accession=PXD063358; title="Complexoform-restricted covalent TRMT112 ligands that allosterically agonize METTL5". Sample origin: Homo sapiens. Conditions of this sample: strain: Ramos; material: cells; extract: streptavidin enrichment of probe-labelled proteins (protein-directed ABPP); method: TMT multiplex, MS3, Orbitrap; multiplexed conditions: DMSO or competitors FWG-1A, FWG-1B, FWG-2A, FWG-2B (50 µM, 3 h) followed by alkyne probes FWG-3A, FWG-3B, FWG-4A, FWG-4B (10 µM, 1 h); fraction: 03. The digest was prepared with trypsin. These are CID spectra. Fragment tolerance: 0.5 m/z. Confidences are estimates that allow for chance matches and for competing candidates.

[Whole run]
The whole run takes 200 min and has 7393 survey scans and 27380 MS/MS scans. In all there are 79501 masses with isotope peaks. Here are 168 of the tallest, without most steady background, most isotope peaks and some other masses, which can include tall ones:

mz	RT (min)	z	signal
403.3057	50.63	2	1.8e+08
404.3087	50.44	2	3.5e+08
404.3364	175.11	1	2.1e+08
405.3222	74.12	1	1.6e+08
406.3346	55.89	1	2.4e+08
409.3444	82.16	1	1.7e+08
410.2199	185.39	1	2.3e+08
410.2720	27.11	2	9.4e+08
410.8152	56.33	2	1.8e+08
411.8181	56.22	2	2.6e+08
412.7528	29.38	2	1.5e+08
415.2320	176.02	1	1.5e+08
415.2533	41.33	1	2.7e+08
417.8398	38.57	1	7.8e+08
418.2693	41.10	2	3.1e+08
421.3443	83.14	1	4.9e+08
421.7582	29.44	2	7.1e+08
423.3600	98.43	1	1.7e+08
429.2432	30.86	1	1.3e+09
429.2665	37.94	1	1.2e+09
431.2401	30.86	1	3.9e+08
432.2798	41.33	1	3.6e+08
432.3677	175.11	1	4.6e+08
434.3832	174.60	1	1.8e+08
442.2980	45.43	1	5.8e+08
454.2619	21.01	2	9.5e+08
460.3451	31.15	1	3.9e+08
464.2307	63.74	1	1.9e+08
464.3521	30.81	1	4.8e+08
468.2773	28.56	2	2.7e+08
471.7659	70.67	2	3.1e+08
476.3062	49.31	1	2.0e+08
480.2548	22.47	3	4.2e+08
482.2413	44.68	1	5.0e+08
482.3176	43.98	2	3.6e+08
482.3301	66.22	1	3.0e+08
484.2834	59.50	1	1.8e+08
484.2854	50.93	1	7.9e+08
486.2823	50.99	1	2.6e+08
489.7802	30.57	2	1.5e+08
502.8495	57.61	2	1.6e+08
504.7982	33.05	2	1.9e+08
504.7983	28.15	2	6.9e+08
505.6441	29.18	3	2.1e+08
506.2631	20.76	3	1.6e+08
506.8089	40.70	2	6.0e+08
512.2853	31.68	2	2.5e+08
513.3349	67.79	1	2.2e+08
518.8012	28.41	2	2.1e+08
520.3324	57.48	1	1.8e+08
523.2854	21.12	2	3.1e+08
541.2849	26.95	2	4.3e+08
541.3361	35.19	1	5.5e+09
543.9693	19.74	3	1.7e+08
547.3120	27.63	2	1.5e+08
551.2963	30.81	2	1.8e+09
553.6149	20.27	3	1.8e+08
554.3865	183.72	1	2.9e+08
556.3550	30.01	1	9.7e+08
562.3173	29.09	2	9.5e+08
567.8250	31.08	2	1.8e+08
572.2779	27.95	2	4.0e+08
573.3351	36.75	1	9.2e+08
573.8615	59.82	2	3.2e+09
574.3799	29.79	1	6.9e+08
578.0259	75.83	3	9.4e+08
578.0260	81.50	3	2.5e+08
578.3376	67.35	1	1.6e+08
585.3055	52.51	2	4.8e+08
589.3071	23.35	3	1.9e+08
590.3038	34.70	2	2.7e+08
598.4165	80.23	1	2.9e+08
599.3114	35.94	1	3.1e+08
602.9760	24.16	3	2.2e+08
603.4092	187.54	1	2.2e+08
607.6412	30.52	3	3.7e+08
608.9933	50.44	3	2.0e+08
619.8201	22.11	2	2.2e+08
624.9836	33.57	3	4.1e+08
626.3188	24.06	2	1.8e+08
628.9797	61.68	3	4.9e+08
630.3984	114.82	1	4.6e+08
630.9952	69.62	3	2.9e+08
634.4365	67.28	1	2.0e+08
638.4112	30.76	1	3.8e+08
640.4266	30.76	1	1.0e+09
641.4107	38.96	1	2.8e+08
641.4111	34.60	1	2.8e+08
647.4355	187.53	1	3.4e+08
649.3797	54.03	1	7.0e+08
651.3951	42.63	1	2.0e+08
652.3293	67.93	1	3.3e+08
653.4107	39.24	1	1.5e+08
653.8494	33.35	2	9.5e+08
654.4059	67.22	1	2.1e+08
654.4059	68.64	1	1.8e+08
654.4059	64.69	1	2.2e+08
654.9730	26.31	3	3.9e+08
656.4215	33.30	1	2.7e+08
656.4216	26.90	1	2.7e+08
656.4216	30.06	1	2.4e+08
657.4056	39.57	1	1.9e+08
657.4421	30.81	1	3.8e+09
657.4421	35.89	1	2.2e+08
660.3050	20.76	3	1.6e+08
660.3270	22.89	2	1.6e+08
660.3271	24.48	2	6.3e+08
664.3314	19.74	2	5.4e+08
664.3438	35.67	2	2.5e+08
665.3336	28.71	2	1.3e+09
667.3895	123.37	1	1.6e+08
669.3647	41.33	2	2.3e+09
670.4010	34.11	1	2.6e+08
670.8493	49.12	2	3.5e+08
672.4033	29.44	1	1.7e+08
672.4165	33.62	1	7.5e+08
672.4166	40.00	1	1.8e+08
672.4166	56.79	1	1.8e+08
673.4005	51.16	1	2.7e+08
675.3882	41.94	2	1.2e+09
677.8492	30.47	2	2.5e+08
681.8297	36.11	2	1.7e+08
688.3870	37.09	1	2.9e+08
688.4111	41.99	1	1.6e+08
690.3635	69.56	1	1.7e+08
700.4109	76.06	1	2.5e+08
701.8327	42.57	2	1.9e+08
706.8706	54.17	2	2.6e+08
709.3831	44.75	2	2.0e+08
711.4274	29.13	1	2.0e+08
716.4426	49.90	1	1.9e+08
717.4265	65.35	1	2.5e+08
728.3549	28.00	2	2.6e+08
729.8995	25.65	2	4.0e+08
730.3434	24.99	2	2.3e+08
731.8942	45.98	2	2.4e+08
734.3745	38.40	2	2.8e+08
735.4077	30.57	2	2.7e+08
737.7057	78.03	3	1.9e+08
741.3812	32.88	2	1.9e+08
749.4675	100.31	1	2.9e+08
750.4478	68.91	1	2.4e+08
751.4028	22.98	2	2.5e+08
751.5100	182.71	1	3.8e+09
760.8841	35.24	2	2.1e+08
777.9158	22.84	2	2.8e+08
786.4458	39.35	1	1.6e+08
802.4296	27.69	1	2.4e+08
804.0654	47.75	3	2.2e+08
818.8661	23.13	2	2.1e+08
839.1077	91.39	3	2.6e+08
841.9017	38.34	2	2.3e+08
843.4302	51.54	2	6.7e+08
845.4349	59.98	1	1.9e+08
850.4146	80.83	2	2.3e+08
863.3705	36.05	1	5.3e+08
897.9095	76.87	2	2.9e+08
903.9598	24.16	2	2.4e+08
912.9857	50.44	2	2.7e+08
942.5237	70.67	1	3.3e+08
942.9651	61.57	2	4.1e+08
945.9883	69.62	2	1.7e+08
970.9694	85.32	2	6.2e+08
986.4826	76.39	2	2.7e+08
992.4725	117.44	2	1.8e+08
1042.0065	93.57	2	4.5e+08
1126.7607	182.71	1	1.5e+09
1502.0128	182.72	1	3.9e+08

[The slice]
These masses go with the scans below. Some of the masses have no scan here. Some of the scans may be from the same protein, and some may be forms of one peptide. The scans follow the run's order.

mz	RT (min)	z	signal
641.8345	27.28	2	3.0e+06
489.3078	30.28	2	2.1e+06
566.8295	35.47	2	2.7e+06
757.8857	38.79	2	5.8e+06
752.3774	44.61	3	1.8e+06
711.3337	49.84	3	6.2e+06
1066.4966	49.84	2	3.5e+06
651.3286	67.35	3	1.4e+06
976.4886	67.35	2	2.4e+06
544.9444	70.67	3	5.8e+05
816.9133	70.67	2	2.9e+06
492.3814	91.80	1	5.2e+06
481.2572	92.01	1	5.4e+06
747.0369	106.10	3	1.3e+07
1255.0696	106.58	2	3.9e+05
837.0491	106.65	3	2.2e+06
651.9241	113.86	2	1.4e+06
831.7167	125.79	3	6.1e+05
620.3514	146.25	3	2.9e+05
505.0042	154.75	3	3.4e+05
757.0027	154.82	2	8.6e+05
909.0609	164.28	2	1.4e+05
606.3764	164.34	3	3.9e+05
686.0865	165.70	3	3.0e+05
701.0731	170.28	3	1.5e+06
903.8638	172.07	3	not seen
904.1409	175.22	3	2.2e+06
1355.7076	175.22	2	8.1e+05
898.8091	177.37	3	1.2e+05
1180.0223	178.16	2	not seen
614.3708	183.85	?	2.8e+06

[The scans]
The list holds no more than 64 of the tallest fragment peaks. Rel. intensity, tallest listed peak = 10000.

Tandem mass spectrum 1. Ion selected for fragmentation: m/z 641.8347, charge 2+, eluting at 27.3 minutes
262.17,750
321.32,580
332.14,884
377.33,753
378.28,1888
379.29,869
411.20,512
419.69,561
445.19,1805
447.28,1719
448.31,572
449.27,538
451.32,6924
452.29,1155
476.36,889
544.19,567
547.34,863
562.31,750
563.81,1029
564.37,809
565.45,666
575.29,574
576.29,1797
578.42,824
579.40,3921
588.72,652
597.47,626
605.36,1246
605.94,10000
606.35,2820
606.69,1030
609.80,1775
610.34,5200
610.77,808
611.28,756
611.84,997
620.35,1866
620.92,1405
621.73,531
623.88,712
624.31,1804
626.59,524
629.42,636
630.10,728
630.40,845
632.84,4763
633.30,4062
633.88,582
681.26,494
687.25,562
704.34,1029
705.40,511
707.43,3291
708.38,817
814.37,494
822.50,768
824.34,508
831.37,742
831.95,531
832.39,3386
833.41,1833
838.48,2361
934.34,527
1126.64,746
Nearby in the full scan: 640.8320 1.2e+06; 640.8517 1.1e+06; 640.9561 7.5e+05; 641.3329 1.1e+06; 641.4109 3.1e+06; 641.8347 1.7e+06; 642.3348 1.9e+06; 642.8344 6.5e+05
Best hit: DSEIMQQK[TMTpro]
Probability: 0.98
Protein: Small EDRK-rich factor 2 (SERF2, P84101)
Fragment ions: b3 332.14, y4^2+ 419.69, b4 445.19, y1 451.32, y1 iso1 452.29, y5^2+ 476.36, y2-NH3 562.31, b5 576.29, y2 579.40, p-H2O^2+ 632.84, b6-NH3 687.25, b6 704.34, b6 iso1 705.40, y3 707.43, y3 iso1 708.38, b7-H2O 814.37, b7 832.39, b7 iso1 833.41, y4 838.48

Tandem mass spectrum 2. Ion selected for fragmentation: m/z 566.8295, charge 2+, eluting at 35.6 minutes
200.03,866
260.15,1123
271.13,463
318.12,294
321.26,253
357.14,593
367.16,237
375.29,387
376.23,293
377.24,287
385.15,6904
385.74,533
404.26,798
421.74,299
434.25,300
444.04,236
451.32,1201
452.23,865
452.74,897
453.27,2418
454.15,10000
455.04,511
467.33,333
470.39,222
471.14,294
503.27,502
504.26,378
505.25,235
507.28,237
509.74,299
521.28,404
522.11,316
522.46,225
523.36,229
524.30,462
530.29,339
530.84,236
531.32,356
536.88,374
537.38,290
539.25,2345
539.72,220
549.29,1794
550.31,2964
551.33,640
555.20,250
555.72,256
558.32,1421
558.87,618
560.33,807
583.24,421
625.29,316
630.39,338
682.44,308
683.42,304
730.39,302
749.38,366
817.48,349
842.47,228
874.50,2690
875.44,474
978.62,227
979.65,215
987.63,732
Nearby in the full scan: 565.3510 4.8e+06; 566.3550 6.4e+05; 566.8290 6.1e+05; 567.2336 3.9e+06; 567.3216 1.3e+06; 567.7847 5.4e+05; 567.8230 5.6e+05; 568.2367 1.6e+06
Best hit: [Acetyl]-NVTPEVK[TMTpro]
Probability: 0.90
Protein: G patch domain-containing protein 4 (GPATCH4, Q5T3I0)
Fragment ions: b3 357.14, y1-NH3 434.25, y1 451.32, b4 454.15, b4 iso1 455.04, y2 550.31, y2 iso1 551.33, b5 583.24, b6 682.44

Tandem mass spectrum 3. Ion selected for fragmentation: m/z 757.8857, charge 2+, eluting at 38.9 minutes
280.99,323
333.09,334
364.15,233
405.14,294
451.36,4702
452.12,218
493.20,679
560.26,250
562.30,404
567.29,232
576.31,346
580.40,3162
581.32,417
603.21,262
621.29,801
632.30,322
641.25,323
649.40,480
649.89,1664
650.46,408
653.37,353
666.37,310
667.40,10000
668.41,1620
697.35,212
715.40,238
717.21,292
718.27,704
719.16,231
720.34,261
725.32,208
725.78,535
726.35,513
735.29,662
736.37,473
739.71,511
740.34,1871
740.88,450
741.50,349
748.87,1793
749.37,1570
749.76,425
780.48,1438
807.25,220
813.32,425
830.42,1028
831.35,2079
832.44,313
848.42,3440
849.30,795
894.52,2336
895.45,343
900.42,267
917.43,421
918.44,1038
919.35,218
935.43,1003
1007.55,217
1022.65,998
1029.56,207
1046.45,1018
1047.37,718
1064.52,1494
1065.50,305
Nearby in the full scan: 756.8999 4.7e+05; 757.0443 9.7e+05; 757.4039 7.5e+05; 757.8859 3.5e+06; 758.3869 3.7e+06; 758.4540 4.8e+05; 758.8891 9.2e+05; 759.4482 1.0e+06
Best hit: SEFEQNLSEK[TMTpro]
Probability: 0.99
Protein: MICOS complex subunit MIC60 (IMMT, Q16891)
Fragment ions: b3 364.15, y1 451.36, b4 493.20, y7^2+ 576.31, y2 580.40, y2 iso1 581.32, b5-H2O 603.21, b5 621.29, y3-H2O 649.40, y8^2+ 649.89, y3 667.40, y3 iso1 668.41, b6-NH3 718.27, b6-NH3 iso1 719.16, b6 735.29, p-H2O^2+ 748.87, y4 780.48, b7-H2O 830.42, b7-NH3 831.35, b7-NH3 iso1 832.44, b7 848.42, b7 iso1 849.30, y5 894.52, y5 iso1 895.45, b8-H2O 917.43, b8-NH3 918.44, b8-NH3 iso1 919.35, b8 935.43, y6 1022.65, b9-H2O 1046.45, b9 1064.52, b9 iso1 1065.50

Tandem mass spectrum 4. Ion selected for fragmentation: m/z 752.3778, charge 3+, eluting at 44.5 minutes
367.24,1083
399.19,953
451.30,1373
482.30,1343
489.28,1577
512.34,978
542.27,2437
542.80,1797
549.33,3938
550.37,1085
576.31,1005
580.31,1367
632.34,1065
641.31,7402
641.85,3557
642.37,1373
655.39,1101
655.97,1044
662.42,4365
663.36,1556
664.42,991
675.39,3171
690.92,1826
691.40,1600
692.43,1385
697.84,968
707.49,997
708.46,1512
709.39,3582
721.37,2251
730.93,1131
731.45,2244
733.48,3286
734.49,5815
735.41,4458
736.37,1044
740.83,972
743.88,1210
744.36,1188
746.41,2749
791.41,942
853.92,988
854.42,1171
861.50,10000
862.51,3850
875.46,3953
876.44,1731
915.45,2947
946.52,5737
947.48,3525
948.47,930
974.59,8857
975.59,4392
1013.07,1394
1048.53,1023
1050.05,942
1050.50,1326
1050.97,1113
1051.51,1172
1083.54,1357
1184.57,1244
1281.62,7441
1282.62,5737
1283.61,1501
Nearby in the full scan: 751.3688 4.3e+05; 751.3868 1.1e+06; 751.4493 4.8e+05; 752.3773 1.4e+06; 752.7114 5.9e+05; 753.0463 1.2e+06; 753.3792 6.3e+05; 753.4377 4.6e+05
Best hit: [TMTpro]-EDIAQIPTHAEAGEQEGR
Probability: 0.99
Protein: Zinc finger protein with KRAB and SCAN domains 4 (ZKSCAN4, Q969J2)
Fragment ions: y4 489.28, y10^2+ 542.27, b2 549.33, b2 iso1 550.37, y12^2+ 641.31, b9^2+ 655.39, b3 662.42, b3 iso1 663.36, y6 675.39, b10^2+ 690.92, y13^2+ 697.84, b4 733.48, y7 746.41, y16^2+ 853.92, b5 861.50, b5 iso1 862.51, y8 875.46, y8 iso1 876.44, y9 946.52, y9 iso1 947.48, b6 974.59, b6 iso1 975.59, y10 1083.54, y11 1184.57, y12 1281.62, y12 iso1 1282.62

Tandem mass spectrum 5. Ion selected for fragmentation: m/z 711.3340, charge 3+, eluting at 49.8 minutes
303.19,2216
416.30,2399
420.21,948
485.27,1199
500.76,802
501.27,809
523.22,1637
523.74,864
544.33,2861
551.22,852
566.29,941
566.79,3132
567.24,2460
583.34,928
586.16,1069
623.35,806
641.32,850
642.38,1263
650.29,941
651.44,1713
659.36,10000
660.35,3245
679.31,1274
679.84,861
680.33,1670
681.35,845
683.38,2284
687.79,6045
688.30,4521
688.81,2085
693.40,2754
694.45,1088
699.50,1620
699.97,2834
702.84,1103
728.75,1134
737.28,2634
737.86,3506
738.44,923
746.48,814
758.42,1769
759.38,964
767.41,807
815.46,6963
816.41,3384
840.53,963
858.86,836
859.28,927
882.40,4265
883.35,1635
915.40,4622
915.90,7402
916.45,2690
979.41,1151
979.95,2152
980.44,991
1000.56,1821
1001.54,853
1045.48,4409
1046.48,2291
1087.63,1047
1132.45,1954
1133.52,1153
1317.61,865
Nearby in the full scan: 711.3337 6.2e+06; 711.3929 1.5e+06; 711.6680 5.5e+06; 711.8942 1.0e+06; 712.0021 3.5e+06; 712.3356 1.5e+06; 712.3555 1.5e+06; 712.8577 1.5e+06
Best hit: [TMTpro]-DMESDYSGQGVDQLQR
Probability: 0.99
Protein: Thymidylate synthase (TYMS, P04818)
Fragment ions: y2 303.19, y3 416.30, b1 420.21, y9^2+ 500.76, a2 or b6^2+ 523.22, y4 544.33, b2 551.22, b7^2+ 566.79, y5-H2O 641.32, y5-NH3 642.38, b9-H2O^2+ 650.29, y5 659.36, y5 iso1 660.35, b3 680.33, b3 iso1 681.35, y12^2+ 683.38, b10^2+ 687.79, b11^2+ 737.28, y6 758.42, y6 iso1 759.38, b4 767.41, y7 815.46, y7 iso1 816.41, b13^2+ 858.86, b5 882.40, b5 iso1 883.35, b14^2+ 915.90, b15^2+ 979.41, y9 1000.56, y9 iso1 1001.54, b6 1045.48, b6 iso1 1046.48, y10 1087.63, b7 1132.45, b7 iso1 1133.52, b9 1317.61

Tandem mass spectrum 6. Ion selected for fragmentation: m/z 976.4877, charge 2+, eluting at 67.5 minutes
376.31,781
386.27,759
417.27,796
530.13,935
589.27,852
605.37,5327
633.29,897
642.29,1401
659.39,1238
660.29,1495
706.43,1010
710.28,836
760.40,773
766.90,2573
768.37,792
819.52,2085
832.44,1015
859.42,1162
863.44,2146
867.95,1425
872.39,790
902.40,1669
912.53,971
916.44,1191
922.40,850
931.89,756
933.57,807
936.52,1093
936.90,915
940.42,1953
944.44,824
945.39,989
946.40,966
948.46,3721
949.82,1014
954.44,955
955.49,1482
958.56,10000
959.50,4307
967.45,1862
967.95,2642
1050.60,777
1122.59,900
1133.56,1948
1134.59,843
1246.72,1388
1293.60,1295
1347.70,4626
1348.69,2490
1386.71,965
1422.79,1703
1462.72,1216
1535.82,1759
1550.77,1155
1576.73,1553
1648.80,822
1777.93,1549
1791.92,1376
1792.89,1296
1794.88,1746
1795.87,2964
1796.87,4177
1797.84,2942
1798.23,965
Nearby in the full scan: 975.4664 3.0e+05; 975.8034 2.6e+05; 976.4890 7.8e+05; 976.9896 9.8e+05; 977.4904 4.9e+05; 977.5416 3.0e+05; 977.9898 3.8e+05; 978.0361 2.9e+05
Best hit: [TMTpro]-ANDTIC[Carbamidomethyl]ANELEIER
Probability: 0.98
Protein: Centrosomal protein of 63 kDa (CEP63, Q96MT8)
Fragment ions: b1 376.31, y3 417.27, b3 605.37, y5-NH3 642.29, y5 659.39, b4 706.43, b5 819.52, y7 902.40, y8-H2O 955.49, p-H2O^2+ 967.45, b7 1050.60, y9 1133.56, y9 iso1 1134.59, y10 1246.72, b9 1293.60, y11 1347.70, y11 iso1 1348.69, y12 1462.72, b11 1535.82, y13 1576.73, b12 1648.80, b13 1777.93

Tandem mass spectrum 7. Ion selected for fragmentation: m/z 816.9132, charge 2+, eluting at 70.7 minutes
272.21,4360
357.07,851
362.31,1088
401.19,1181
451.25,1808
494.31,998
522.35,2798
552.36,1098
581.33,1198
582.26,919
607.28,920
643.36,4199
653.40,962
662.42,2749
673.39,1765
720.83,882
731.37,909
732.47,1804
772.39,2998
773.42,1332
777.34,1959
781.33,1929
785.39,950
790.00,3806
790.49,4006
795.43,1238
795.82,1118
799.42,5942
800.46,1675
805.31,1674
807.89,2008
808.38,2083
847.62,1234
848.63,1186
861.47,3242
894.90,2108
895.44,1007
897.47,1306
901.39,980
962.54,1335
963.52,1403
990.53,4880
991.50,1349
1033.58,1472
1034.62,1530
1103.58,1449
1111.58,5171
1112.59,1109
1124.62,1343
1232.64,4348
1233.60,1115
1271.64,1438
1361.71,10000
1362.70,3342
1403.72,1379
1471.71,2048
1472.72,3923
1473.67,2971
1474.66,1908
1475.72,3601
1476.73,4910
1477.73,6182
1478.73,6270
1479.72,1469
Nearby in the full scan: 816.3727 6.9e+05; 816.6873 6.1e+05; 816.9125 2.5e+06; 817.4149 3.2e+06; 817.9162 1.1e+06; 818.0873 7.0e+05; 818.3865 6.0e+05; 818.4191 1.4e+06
Best hit: [TMTpro]-GC[Carbamidomethyl]PLEELEEPR
Probability: 0.99
Protein: Integrin beta-7 (ITGB7, P26010)
Fragment ions: y2 272.21, b1 362.31, y3 401.19, y7^2+ 451.25, a2 494.31, b2 522.35, y5 643.36, b4 732.47, y6 772.39, y6 iso1 773.42, p-H2O^2+ 807.89, b5 861.47, y7 901.39, a6 962.54, b6 990.53, b6 iso1 991.50, b7 1103.58, y9 1111.58, y9 iso1 1112.59, b8 1232.64, b8 iso1 1233.60, y10 1271.64, b9 1361.71, b9 iso1 1362.70

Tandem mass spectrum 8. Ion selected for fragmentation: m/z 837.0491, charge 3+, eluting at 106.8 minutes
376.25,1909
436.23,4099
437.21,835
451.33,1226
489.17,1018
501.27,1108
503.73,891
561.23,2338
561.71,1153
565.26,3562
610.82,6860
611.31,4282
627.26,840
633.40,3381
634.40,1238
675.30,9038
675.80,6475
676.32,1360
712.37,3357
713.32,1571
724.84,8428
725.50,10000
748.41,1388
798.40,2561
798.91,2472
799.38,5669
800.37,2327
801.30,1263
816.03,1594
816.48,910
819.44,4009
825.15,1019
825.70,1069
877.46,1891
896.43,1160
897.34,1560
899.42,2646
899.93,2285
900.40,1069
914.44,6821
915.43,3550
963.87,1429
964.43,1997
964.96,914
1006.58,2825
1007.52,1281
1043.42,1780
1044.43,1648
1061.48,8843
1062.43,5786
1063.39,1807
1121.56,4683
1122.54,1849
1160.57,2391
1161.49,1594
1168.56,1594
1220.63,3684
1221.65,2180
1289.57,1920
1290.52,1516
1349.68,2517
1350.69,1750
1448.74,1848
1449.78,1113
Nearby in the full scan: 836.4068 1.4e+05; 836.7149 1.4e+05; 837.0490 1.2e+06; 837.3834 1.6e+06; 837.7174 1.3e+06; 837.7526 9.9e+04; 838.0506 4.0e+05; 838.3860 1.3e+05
Best hit: [TMTpro]-ATGVDEEDVEVFDSFENM[Oxidation]R
Probability: 0.99
Protein: FAST kinase domain-containing protein 5, mitochondrial (FASTKD5, Q7L8L6)
Fragment ions: b1 376.25, y3 436.23, y3 iso1 437.21, y4 565.26, b9^2+ 610.82, b4 633.40, b4 iso1 634.40, b10^2+ 675.30, y5 712.37, y5 iso1 713.32, b11^2+ 724.84, b5 748.41, b12^2+ 798.40, y6 799.38, y6 iso1 800.37, b6 877.46, y7-H2O 896.43, y7-NH3 897.34, b14^2+ 899.42, y7 914.44, y7 iso1 915.43, b7 1006.58, b7 iso1 1007.52, y8-H2O 1043.42, y8 1061.48, y8 iso1 1062.43, b8 1121.56, b8 iso1 1122.54, y9 1160.57, y9 iso1 1161.49, b9 1220.63, b9 iso1 1221.65, y10 1289.57, y10 iso1 1290.52, b10 1349.68, b10 iso1 1350.69, b11 1448.74, b11 iso1 1449.78

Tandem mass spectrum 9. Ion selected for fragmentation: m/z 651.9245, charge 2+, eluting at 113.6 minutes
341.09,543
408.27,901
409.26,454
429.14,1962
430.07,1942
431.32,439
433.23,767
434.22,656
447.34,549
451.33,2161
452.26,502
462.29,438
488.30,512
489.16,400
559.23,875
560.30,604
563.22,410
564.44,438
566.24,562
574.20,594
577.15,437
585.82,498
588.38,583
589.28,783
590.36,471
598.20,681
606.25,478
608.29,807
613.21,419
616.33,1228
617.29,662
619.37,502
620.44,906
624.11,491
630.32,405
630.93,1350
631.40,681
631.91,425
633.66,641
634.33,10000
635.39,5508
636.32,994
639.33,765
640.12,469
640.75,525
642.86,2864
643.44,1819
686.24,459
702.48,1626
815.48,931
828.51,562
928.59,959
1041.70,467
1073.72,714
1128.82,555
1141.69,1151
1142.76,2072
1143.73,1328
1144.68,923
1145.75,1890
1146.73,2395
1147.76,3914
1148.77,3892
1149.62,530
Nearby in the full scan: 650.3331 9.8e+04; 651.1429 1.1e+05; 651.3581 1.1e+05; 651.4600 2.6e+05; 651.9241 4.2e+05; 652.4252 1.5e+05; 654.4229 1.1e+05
Best hit: [TMTpro]-GLNIILISR
Probability: 0.90
Protein: Inactive hydroxysteroid dehydrogenase-like protein 1 (HSDL1, Q3SXM5)
Fragment ions: a2 447.34, y4 488.30, b3 589.28, p-H2O^2+ 642.86, b4 702.48, b5 815.48, y7 828.51, b6 928.59, b7 1041.70, b8 1128.82

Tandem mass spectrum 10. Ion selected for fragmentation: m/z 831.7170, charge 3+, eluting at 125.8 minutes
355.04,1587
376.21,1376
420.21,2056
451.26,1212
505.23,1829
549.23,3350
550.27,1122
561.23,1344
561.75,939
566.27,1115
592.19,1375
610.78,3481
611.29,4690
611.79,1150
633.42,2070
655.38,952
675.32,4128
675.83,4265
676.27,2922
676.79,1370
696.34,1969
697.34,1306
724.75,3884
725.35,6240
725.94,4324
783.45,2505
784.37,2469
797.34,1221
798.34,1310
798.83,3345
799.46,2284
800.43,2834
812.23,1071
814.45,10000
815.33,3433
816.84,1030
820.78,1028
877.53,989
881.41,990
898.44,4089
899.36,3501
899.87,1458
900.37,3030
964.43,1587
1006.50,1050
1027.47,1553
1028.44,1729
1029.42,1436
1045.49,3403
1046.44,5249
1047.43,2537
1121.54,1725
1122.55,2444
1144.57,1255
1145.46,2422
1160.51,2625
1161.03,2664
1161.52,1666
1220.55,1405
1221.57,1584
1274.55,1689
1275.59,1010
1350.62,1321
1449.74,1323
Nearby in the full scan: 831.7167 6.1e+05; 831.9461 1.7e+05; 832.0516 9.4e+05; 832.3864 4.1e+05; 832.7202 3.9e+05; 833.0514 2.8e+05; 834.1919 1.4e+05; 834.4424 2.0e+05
Relative to scan 8, this peptide measures about 16.00 Da lighter. Shared peaks include scan 8's b6, b7, b8, b9, b9^2+, b10^2+, b12^2+ and b14^2+. Shifted by that mass: scan 8's y3 to 420.21, y4 to 549.23, y5 to 696.34, y6 to 783.45, y7 to 898.44.
Best hit: [TMTpro]-ATGVDEEDVEVFDSFENMR
Probability: 0.99
Protein: FAST kinase domain-containing protein 5, mitochondrial (FASTKD5, Q7L8L6)
Fragment ions: b1 376.21, y3 420.21, y4 549.23, y4 iso1 550.27, b9^2+ 611.29, b4 633.42, b10^2+ 675.32, y5 696.34, b11^2+ 725.35, y6 783.45, b12^2+ 798.83, b6 877.53, y7-NH3 881.41, y7 898.44, b14^2+ 899.87, b7 1006.50, y8-H2O 1027.47, y8-NH3 or b16-H2O^2+ 1028.44, y8 1045.49, b8 1121.54, y9 1144.57, b18^2+ 1160.51, b9 1220.55

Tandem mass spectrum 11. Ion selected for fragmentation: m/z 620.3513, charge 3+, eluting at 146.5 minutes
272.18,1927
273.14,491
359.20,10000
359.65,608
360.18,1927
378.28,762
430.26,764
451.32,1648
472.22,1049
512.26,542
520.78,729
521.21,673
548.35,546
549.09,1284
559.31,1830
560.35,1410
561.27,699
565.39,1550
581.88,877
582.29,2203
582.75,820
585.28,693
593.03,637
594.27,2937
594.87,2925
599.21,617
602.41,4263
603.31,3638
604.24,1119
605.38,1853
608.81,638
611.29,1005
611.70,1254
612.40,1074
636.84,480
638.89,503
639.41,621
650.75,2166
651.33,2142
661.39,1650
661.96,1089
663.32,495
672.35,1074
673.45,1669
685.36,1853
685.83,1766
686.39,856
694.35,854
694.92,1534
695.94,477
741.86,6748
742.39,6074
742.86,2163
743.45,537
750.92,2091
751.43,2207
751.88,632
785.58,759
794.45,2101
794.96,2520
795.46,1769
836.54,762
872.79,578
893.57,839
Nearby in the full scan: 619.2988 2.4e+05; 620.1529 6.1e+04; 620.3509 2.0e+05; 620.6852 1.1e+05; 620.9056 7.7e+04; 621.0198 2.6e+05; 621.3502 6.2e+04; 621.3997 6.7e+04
Best hit: [TMTpro]-VVGLYGFM[Oxidation]LSISPR
Probability: 0.99
Protein: Antigen peptide transporter 2 (TAP2, Q03519)
Fragment ions: y2 272.18, y3 359.20, y4 472.22, b7^2+ 520.78, y5 559.31, b8^2+ or y10^2+ 594.27, y11^2+ or b9^2+ 650.75, y6 672.35, b4 673.45, b10^2+ 694.35, b11-H2O^2+ 741.86, b11^2+ 750.92, b12-H2O^2+ 785.58, b12^2+ 794.45, b5 836.54, b6 893.57

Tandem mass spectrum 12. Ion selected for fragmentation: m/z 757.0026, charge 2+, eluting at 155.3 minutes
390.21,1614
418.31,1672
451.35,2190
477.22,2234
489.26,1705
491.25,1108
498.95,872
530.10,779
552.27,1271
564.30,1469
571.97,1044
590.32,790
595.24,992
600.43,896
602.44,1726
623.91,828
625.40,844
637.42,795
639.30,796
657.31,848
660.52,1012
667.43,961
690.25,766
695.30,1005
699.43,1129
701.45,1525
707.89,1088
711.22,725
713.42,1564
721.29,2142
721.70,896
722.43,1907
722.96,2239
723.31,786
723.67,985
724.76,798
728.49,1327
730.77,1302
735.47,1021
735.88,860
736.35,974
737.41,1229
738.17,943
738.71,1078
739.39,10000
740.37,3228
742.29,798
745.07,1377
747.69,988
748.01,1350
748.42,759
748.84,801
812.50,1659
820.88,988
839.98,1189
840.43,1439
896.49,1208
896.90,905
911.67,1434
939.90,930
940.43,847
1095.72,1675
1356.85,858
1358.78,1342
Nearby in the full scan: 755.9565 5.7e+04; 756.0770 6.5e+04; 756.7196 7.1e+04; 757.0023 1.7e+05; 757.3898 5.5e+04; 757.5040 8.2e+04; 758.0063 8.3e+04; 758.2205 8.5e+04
Best hit: [TMTpro]-LAIVLFTK[TMTpro]
Probability: 0.99
Protein: Retinol dehydrogenase 13 (RDH13, Q8NBN7)
Fragment ions: b1 418.31, y1 451.35, b2 489.26, y2 552.27, b3 602.44, y3 699.43, b4 701.45, p-H2O^2+ 748.01, y4 812.50, y5 911.67, y7 1095.72

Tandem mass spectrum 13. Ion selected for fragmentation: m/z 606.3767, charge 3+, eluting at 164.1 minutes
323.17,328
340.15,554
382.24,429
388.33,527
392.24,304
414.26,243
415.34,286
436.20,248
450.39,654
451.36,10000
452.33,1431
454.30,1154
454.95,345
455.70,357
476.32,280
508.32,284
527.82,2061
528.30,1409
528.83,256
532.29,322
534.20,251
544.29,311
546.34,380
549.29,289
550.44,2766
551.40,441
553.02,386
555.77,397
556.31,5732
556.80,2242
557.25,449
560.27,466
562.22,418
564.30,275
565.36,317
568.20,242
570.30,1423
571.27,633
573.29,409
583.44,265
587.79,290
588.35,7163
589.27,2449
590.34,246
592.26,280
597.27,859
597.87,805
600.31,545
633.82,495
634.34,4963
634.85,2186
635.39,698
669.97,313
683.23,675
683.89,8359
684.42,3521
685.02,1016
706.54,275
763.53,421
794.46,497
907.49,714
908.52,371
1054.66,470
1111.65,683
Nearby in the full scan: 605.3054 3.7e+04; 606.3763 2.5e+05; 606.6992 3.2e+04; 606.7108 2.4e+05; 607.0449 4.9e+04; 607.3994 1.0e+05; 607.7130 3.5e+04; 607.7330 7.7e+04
Best hit: [TMTpro]-LFTQIFGVGVK[TMTpro]
Probability: 0.99
Protein: DNA-directed DNA/RNA polymerase mu (POLM, Q9NP87)
Fragment ions: y5^2+ 382.24, y1 451.36, y1 iso1 452.33, b5^2+ 454.30, b6^2+ 527.82, y2 550.44, y2 iso1 551.40, b7^2+ 556.31, b2 565.36, b8-H2O^2+ or b8-NH3^2+ 597.27, b9^2+ 634.34, b10^2+ 683.89, y4 706.54, y5 763.53, b4 794.46, b5 907.49, b5 iso1 908.52, b6 1054.66, b7 1111.65

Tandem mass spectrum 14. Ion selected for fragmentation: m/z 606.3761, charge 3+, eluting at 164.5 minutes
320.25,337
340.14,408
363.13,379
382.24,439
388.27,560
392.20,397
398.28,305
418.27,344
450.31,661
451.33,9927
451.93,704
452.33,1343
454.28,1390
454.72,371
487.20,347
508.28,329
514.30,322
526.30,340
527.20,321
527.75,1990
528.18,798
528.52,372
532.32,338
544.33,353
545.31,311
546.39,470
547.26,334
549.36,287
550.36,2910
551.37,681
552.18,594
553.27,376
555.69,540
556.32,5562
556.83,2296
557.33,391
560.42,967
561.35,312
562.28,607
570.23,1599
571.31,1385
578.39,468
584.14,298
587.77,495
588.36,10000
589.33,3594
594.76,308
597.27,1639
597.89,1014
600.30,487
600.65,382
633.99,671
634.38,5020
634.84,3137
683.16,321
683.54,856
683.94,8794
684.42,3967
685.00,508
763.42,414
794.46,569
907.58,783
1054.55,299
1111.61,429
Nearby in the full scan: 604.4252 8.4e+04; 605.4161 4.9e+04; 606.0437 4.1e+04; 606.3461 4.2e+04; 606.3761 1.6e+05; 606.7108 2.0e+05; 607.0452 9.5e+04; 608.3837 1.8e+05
The same precursor as scan 13 and at about the same time. Shared peaks include that scan's b7, b7^2+, b9^2+, b10^2+, y1, y2, y5 and y5^2+.
Best hit: [TMTpro]-LFTQIFGVGVK[TMTpro]
Probability: 0.90
Protein: DNA-directed DNA/RNA polymerase mu (POLM, Q9NP87)
Fragment ions: y5^2+ 382.24, b1 418.27, y1 451.33, b5^2+ 454.28, b6^2+ 527.75, y2 550.36, y2 iso1 551.37, b7^2+ 556.32, b8-H2O^2+ or b8-NH3^2+ 597.27, b9^2+ 634.38, b10^2+ 683.94, y5 763.42, b4 794.46, b5 907.58, b6 1054.55, b7 1111.61

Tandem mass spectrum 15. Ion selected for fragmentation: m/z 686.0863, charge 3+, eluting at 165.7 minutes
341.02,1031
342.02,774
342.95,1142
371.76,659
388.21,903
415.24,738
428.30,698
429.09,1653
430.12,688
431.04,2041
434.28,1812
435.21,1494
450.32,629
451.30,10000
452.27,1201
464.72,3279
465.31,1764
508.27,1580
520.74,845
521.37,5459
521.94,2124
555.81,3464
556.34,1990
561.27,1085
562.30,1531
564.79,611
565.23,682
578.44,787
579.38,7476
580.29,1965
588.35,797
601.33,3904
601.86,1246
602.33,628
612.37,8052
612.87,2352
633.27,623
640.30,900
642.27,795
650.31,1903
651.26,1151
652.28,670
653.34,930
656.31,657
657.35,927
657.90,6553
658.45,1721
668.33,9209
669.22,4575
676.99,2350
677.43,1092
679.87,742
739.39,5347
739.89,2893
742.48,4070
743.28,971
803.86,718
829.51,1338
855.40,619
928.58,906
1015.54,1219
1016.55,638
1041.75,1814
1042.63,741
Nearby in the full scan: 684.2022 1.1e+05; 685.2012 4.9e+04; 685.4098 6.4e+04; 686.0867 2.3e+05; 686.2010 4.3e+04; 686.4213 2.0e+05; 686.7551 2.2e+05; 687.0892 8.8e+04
Best hit: [TMTpro]-AVLLQVIC[Carbamidomethyl]LYQK[TMTpro]
Probability: 0.99
Protein: Nucleolar pre-ribosomal-associated protein 1 (URB1, O60287)
Fragment ions: y3^2+ 371.76, y4^2+ 428.30, y1-NH3 434.28, y1 451.30, y1 iso1 452.27, b6^2+ 464.72, y5^2+ 508.27, b7^2+ 521.37, y2-NH3 562.30, y6^2+ 564.79, y2 579.38, y2 iso1 580.29, b3 588.35, b8^2+ 601.33, b9^2+ 657.90, b10^2+ 739.39, y3 742.48, y3 iso1 743.28, b5 829.51, y4 855.40, b6 928.58, y5 1015.54, y5 iso1 1016.55, b7 1041.75, b7 iso1 1042.63

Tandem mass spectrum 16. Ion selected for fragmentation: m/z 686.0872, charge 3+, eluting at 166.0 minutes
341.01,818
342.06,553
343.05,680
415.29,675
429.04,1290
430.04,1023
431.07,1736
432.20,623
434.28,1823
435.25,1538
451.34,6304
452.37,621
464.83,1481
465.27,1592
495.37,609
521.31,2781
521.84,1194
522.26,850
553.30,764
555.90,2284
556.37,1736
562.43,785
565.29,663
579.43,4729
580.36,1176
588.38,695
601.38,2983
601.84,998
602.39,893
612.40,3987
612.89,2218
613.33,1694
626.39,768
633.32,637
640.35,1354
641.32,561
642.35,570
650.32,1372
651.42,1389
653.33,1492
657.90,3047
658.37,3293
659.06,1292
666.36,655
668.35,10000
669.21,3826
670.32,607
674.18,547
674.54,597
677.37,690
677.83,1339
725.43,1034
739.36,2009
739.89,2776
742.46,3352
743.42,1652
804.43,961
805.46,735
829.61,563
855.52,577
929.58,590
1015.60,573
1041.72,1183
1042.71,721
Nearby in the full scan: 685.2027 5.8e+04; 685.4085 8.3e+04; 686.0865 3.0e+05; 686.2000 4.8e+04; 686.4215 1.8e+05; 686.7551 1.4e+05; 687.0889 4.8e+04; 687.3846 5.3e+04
Same precursor as scan 15 and at about the same time. Shared peaks include scan 15's b7^2+, b8^2+, b9^2+, y1, y2, y3, y4 and y5.
Best hit: [TMTpro]-AVLLQVIC[Carbamidomethyl]LYQK[TMTpro]
Probability: 0.99
Protein: Nucleolar pre-ribosomal-associated protein 1 (URB1, O60287)
Fragment ions: y1-NH3 434.28, y1 451.34, y1 iso1 452.37, b6^2+ 465.27, b7^2+ 521.31, y2-NH3 562.43, y2 579.43, y2 iso1 580.36, b3 588.38, b8^2+ 601.38, b9^2+ 658.37, y3-NH3 725.43, b10^2+ 739.89, y3 742.46, y3 iso1 743.42, b5 829.61, y4 855.52, y5 1015.60, b7 1041.72, b7 iso1 1042.71

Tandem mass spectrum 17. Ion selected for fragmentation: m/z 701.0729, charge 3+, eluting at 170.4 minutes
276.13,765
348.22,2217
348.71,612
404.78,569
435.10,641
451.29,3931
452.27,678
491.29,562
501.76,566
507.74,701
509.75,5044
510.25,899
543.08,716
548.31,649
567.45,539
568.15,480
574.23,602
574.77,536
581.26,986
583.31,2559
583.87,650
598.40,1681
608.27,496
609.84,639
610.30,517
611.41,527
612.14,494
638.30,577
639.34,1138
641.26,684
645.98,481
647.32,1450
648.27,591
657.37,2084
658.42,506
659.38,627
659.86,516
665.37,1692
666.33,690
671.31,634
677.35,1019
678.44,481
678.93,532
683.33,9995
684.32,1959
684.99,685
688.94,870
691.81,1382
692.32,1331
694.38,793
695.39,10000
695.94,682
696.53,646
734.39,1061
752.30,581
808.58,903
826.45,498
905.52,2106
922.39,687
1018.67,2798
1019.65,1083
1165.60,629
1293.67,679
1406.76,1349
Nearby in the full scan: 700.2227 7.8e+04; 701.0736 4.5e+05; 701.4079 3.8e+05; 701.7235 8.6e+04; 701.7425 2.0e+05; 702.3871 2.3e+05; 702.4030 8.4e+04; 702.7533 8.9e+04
Best hit: [TMTpro]-SVGWGNIFQLPFK[TMTpro]
Probability: 0.99
Protein: Protein unc-93 homolog B1 (UNC93B1, Q9H1C4)
Fragment ions: y3^2+ 348.22, y4^2+ 404.78, y1 451.29, y1 iso1 452.27, b2 491.29, b7^2+ 509.75, b3 548.31, y2-NH3 581.26, b8^2+ 583.31, y2 598.40, b9-H2O^2+ 638.30, b9^2+ 647.32, y3-H2O 677.35, b4 734.39, y4 808.58, b6 905.52, b7 1018.67, b7 iso1 1019.65, b8 1165.60, b9 1293.67, b10 1406.76

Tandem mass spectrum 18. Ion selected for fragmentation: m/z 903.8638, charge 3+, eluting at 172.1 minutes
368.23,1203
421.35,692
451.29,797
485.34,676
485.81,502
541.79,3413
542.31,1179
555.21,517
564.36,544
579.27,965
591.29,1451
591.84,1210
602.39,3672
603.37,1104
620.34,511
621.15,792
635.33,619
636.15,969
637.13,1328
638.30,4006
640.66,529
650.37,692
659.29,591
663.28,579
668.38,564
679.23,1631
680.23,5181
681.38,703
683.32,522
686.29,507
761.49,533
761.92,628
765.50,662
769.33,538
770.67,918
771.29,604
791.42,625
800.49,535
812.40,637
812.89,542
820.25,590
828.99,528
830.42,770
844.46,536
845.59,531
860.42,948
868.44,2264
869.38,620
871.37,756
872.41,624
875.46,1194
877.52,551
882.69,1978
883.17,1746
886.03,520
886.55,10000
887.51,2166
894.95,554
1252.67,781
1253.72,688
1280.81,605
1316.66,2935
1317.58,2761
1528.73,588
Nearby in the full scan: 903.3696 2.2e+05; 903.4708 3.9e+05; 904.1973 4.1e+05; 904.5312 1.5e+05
Best hit: [TMTpro]-LAIPAAQLVVLPYQM[Oxidation]LLHAATR
Probability: 0.90
Protein: ATP-dependent DNA helicase DDX11 (DDX11, Q96FC9) (or a close relative)
Fragment ions: b8^2+ 541.79, y5 555.21, b9^2+ 591.29, b3 602.39, b3 iso1 603.37, y6 668.38, b5 770.67, b14-H2O^2+ 882.69, b10 1280.81, y11 1316.66, y11 iso1 1317.58, y13 1528.73

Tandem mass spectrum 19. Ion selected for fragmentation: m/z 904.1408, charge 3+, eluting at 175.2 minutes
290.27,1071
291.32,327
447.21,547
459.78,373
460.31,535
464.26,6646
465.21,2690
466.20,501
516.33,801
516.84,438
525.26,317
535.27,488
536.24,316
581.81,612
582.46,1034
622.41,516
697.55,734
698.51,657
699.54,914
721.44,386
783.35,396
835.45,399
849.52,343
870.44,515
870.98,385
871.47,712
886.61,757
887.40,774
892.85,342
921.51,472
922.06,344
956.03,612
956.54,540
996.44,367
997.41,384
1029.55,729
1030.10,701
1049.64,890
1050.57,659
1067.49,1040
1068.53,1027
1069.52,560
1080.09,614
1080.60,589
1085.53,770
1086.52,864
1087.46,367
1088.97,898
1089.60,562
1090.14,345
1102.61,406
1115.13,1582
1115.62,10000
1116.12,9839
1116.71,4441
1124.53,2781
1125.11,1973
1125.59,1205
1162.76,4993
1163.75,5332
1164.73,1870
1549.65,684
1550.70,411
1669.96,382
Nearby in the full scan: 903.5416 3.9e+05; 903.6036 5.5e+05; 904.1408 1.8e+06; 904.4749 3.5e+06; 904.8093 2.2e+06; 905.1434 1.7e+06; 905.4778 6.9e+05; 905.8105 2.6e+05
Best hit: [TMTpro]-GIFVQSLIPFYVATSM[Oxidation]TAPSNF
Probability: 0.90
Protein: Inactive hydroxysteroid dehydrogenase-like protein 1 (HSDL1, Q3SXM5)
Fragment ions: y4 464.26, y4 iso1 465.21, y5 535.27, b3 622.41, b4 721.44, y7 783.35, b5 849.52, y8 870.44, b7 1049.64, b7 iso1 1050.57, b17^2+ 1088.97, b18-H2O^2+ 1115.13, b18^2+ or y11-NH3 1124.53, b8 1162.76, b19-H2O^2+ 1163.75

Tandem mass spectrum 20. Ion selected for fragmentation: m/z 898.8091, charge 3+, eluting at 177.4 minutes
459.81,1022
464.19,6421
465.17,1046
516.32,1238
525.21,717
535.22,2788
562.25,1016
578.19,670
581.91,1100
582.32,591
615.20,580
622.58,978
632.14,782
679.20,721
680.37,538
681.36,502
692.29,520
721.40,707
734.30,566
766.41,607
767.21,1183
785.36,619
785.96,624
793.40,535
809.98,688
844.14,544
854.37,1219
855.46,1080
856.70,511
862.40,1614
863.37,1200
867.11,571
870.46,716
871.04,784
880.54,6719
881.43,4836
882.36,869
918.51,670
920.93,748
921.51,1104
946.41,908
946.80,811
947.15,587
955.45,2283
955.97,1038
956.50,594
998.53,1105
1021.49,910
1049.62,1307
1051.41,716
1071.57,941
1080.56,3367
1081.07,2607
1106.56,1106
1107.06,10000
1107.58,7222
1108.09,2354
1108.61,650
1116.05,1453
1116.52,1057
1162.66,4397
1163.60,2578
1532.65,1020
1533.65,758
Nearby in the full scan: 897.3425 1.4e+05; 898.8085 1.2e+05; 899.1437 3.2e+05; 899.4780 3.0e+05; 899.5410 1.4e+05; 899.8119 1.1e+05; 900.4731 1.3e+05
Relative to scan 19, this peptide measures about 16.00 Da lighter. Recurring here: that scan's b4, b7, b8, y4 and y5. Shifted by that mass, divided by the ion's charge: scan 19's b17^2+ to 1080.56, y7 to 767.21, y8 to 854.37.
Best hit: [TMTpro]-GIFVQSLIPFYVATSMTAPSNF
Probability: 0.90
Protein: Inactive hydroxysteroid dehydrogenase-like protein 1 (HSDL1, Q3SXM5)
Fragment ions: y4 464.19, y4 iso1 465.17, y5 535.22, b8^2+ 581.91, b4 721.40, y7 767.21, b11^2+ 785.36, y8 854.37, b13^2+ 870.46, b6-H2O 918.51, b14^2+ 921.51, y9 955.45, b15-H2O^2+ or b15-NH3^2+ 955.97, b7 1049.62, b17-H2O^2+ 1071.57, b17^2+ 1080.56, b18-H2O^2+ 1107.06, b18^2+ 1116.05, b8 1162.66, b8 iso1 1163.60, y14 1532.65, y14 iso1 1533.65

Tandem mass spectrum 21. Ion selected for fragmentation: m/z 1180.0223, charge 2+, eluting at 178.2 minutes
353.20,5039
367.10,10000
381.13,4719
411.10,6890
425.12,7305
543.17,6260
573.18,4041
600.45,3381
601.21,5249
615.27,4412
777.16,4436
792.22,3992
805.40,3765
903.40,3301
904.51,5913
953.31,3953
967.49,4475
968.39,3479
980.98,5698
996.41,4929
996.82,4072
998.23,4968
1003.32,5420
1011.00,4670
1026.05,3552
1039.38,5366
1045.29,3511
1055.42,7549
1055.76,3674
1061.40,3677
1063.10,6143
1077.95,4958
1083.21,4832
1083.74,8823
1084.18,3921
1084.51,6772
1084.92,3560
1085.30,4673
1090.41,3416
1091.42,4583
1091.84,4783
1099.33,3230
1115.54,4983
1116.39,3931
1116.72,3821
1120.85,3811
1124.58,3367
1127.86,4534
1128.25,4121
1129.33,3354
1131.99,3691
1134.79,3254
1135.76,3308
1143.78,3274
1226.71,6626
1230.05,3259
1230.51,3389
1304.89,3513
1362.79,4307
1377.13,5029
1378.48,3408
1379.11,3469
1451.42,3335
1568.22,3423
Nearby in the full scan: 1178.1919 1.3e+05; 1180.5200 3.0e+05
Best hit: not identified

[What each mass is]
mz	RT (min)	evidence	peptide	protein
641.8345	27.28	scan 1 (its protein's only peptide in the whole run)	DSEIMQQK[TMTpro]	SERF2 (rests on one peptide)
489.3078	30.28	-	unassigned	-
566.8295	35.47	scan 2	[Acetyl]-NVTPEVK[TMTpro]	GPATCH4
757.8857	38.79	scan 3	SEFEQNLSEK[TMTpro]	IMMT
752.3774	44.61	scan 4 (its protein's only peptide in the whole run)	[TMTpro]-EDIAQIPTHAEAGEQEGR	ZKSCAN4 (rests on one peptide)
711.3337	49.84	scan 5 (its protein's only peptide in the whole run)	[TMTpro]-DMESDYSGQGVDQLQR	TYMS (rests on one peptide)
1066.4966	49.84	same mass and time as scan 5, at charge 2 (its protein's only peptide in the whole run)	[TMTpro]-DMESDYSGQGVDQLQR	TYMS (rests on one peptide)
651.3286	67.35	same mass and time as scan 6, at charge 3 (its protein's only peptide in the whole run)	[TMTpro]-ANDTIC[Carbamidomethyl]ANELEIER	CEP63 (rests on one peptide)
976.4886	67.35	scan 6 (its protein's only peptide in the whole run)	[TMTpro]-ANDTIC[Carbamidomethyl]ANELEIER	CEP63 (rests on one peptide)
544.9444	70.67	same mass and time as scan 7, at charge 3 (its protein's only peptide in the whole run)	[TMTpro]-GC[Carbamidomethyl]PLEELEEPR	ITGB7 (rests on one peptide)
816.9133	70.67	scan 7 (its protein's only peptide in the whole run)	[TMTpro]-GC[Carbamidomethyl]PLEELEEPR	ITGB7 (rests on one peptide)
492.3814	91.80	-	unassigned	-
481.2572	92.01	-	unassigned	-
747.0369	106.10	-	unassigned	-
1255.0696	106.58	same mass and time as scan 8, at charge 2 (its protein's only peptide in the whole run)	[TMTpro]-ATGVDEEDVEVFDSFENM[Oxidation]R	FASTKD5 (rests on one peptide)
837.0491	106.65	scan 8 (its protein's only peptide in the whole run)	[TMTpro]-ATGVDEEDVEVFDSFENM[Oxidation]R	FASTKD5 (rests on one peptide)
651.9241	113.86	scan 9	[TMTpro]-GLNIILISR	HSDL1
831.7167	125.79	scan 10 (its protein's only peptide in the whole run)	[TMTpro]-ATGVDEEDVEVFDSFENMR	FASTKD5 (rests on one peptide)
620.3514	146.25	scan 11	[TMTpro]-VVGLYGFM[Oxidation]LSISPR	TAP2
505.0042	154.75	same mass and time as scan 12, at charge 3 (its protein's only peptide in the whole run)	[TMTpro]-LAIVLFTK[TMTpro]	RDH13 (rests on one peptide)
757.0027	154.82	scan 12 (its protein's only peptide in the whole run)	[TMTpro]-LAIVLFTK[TMTpro]	RDH13 (rests on one peptide)
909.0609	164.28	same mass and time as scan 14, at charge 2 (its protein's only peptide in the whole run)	[TMTpro]-LFTQIFGVGVK[TMTpro]	POLM (rests on one peptide)
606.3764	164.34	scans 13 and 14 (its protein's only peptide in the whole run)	[TMTpro]-LFTQIFGVGVK[TMTpro]	POLM (rests on one peptide)
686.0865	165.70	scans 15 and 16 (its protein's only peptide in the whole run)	[TMTpro]-AVLLQVIC[Carbamidomethyl]LYQK[TMTpro]	URB1 (rests on one peptide)
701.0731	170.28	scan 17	[TMTpro]-SVGWGNIFQLPFK[TMTpro]	UNC93B1
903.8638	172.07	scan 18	[TMTpro]-LAIPAAQLVVLPYQM[Oxidation]LLHAATR	DDX11 (or a close relative)
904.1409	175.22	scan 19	[TMTpro]-GIFVQSLIPFYVATSM[Oxidation]TAPSNF	HSDL1
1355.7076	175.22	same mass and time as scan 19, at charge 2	[TMTpro]-GIFVQSLIPFYVATSM[Oxidation]TAPSNF	HSDL1
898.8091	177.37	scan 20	[TMTpro]-GIFVQSLIPFYVATSMTAPSNF	HSDL1
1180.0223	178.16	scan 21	unassigned	-
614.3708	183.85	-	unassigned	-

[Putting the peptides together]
- Scans 9, 19 and 20: 2 peptides of Inactive hydroxysteroid dehydrogenase-like protein 1 (HSDL1, Q3SXM5). These scans cover residues 91-99 and 240-261 of its 330 residues.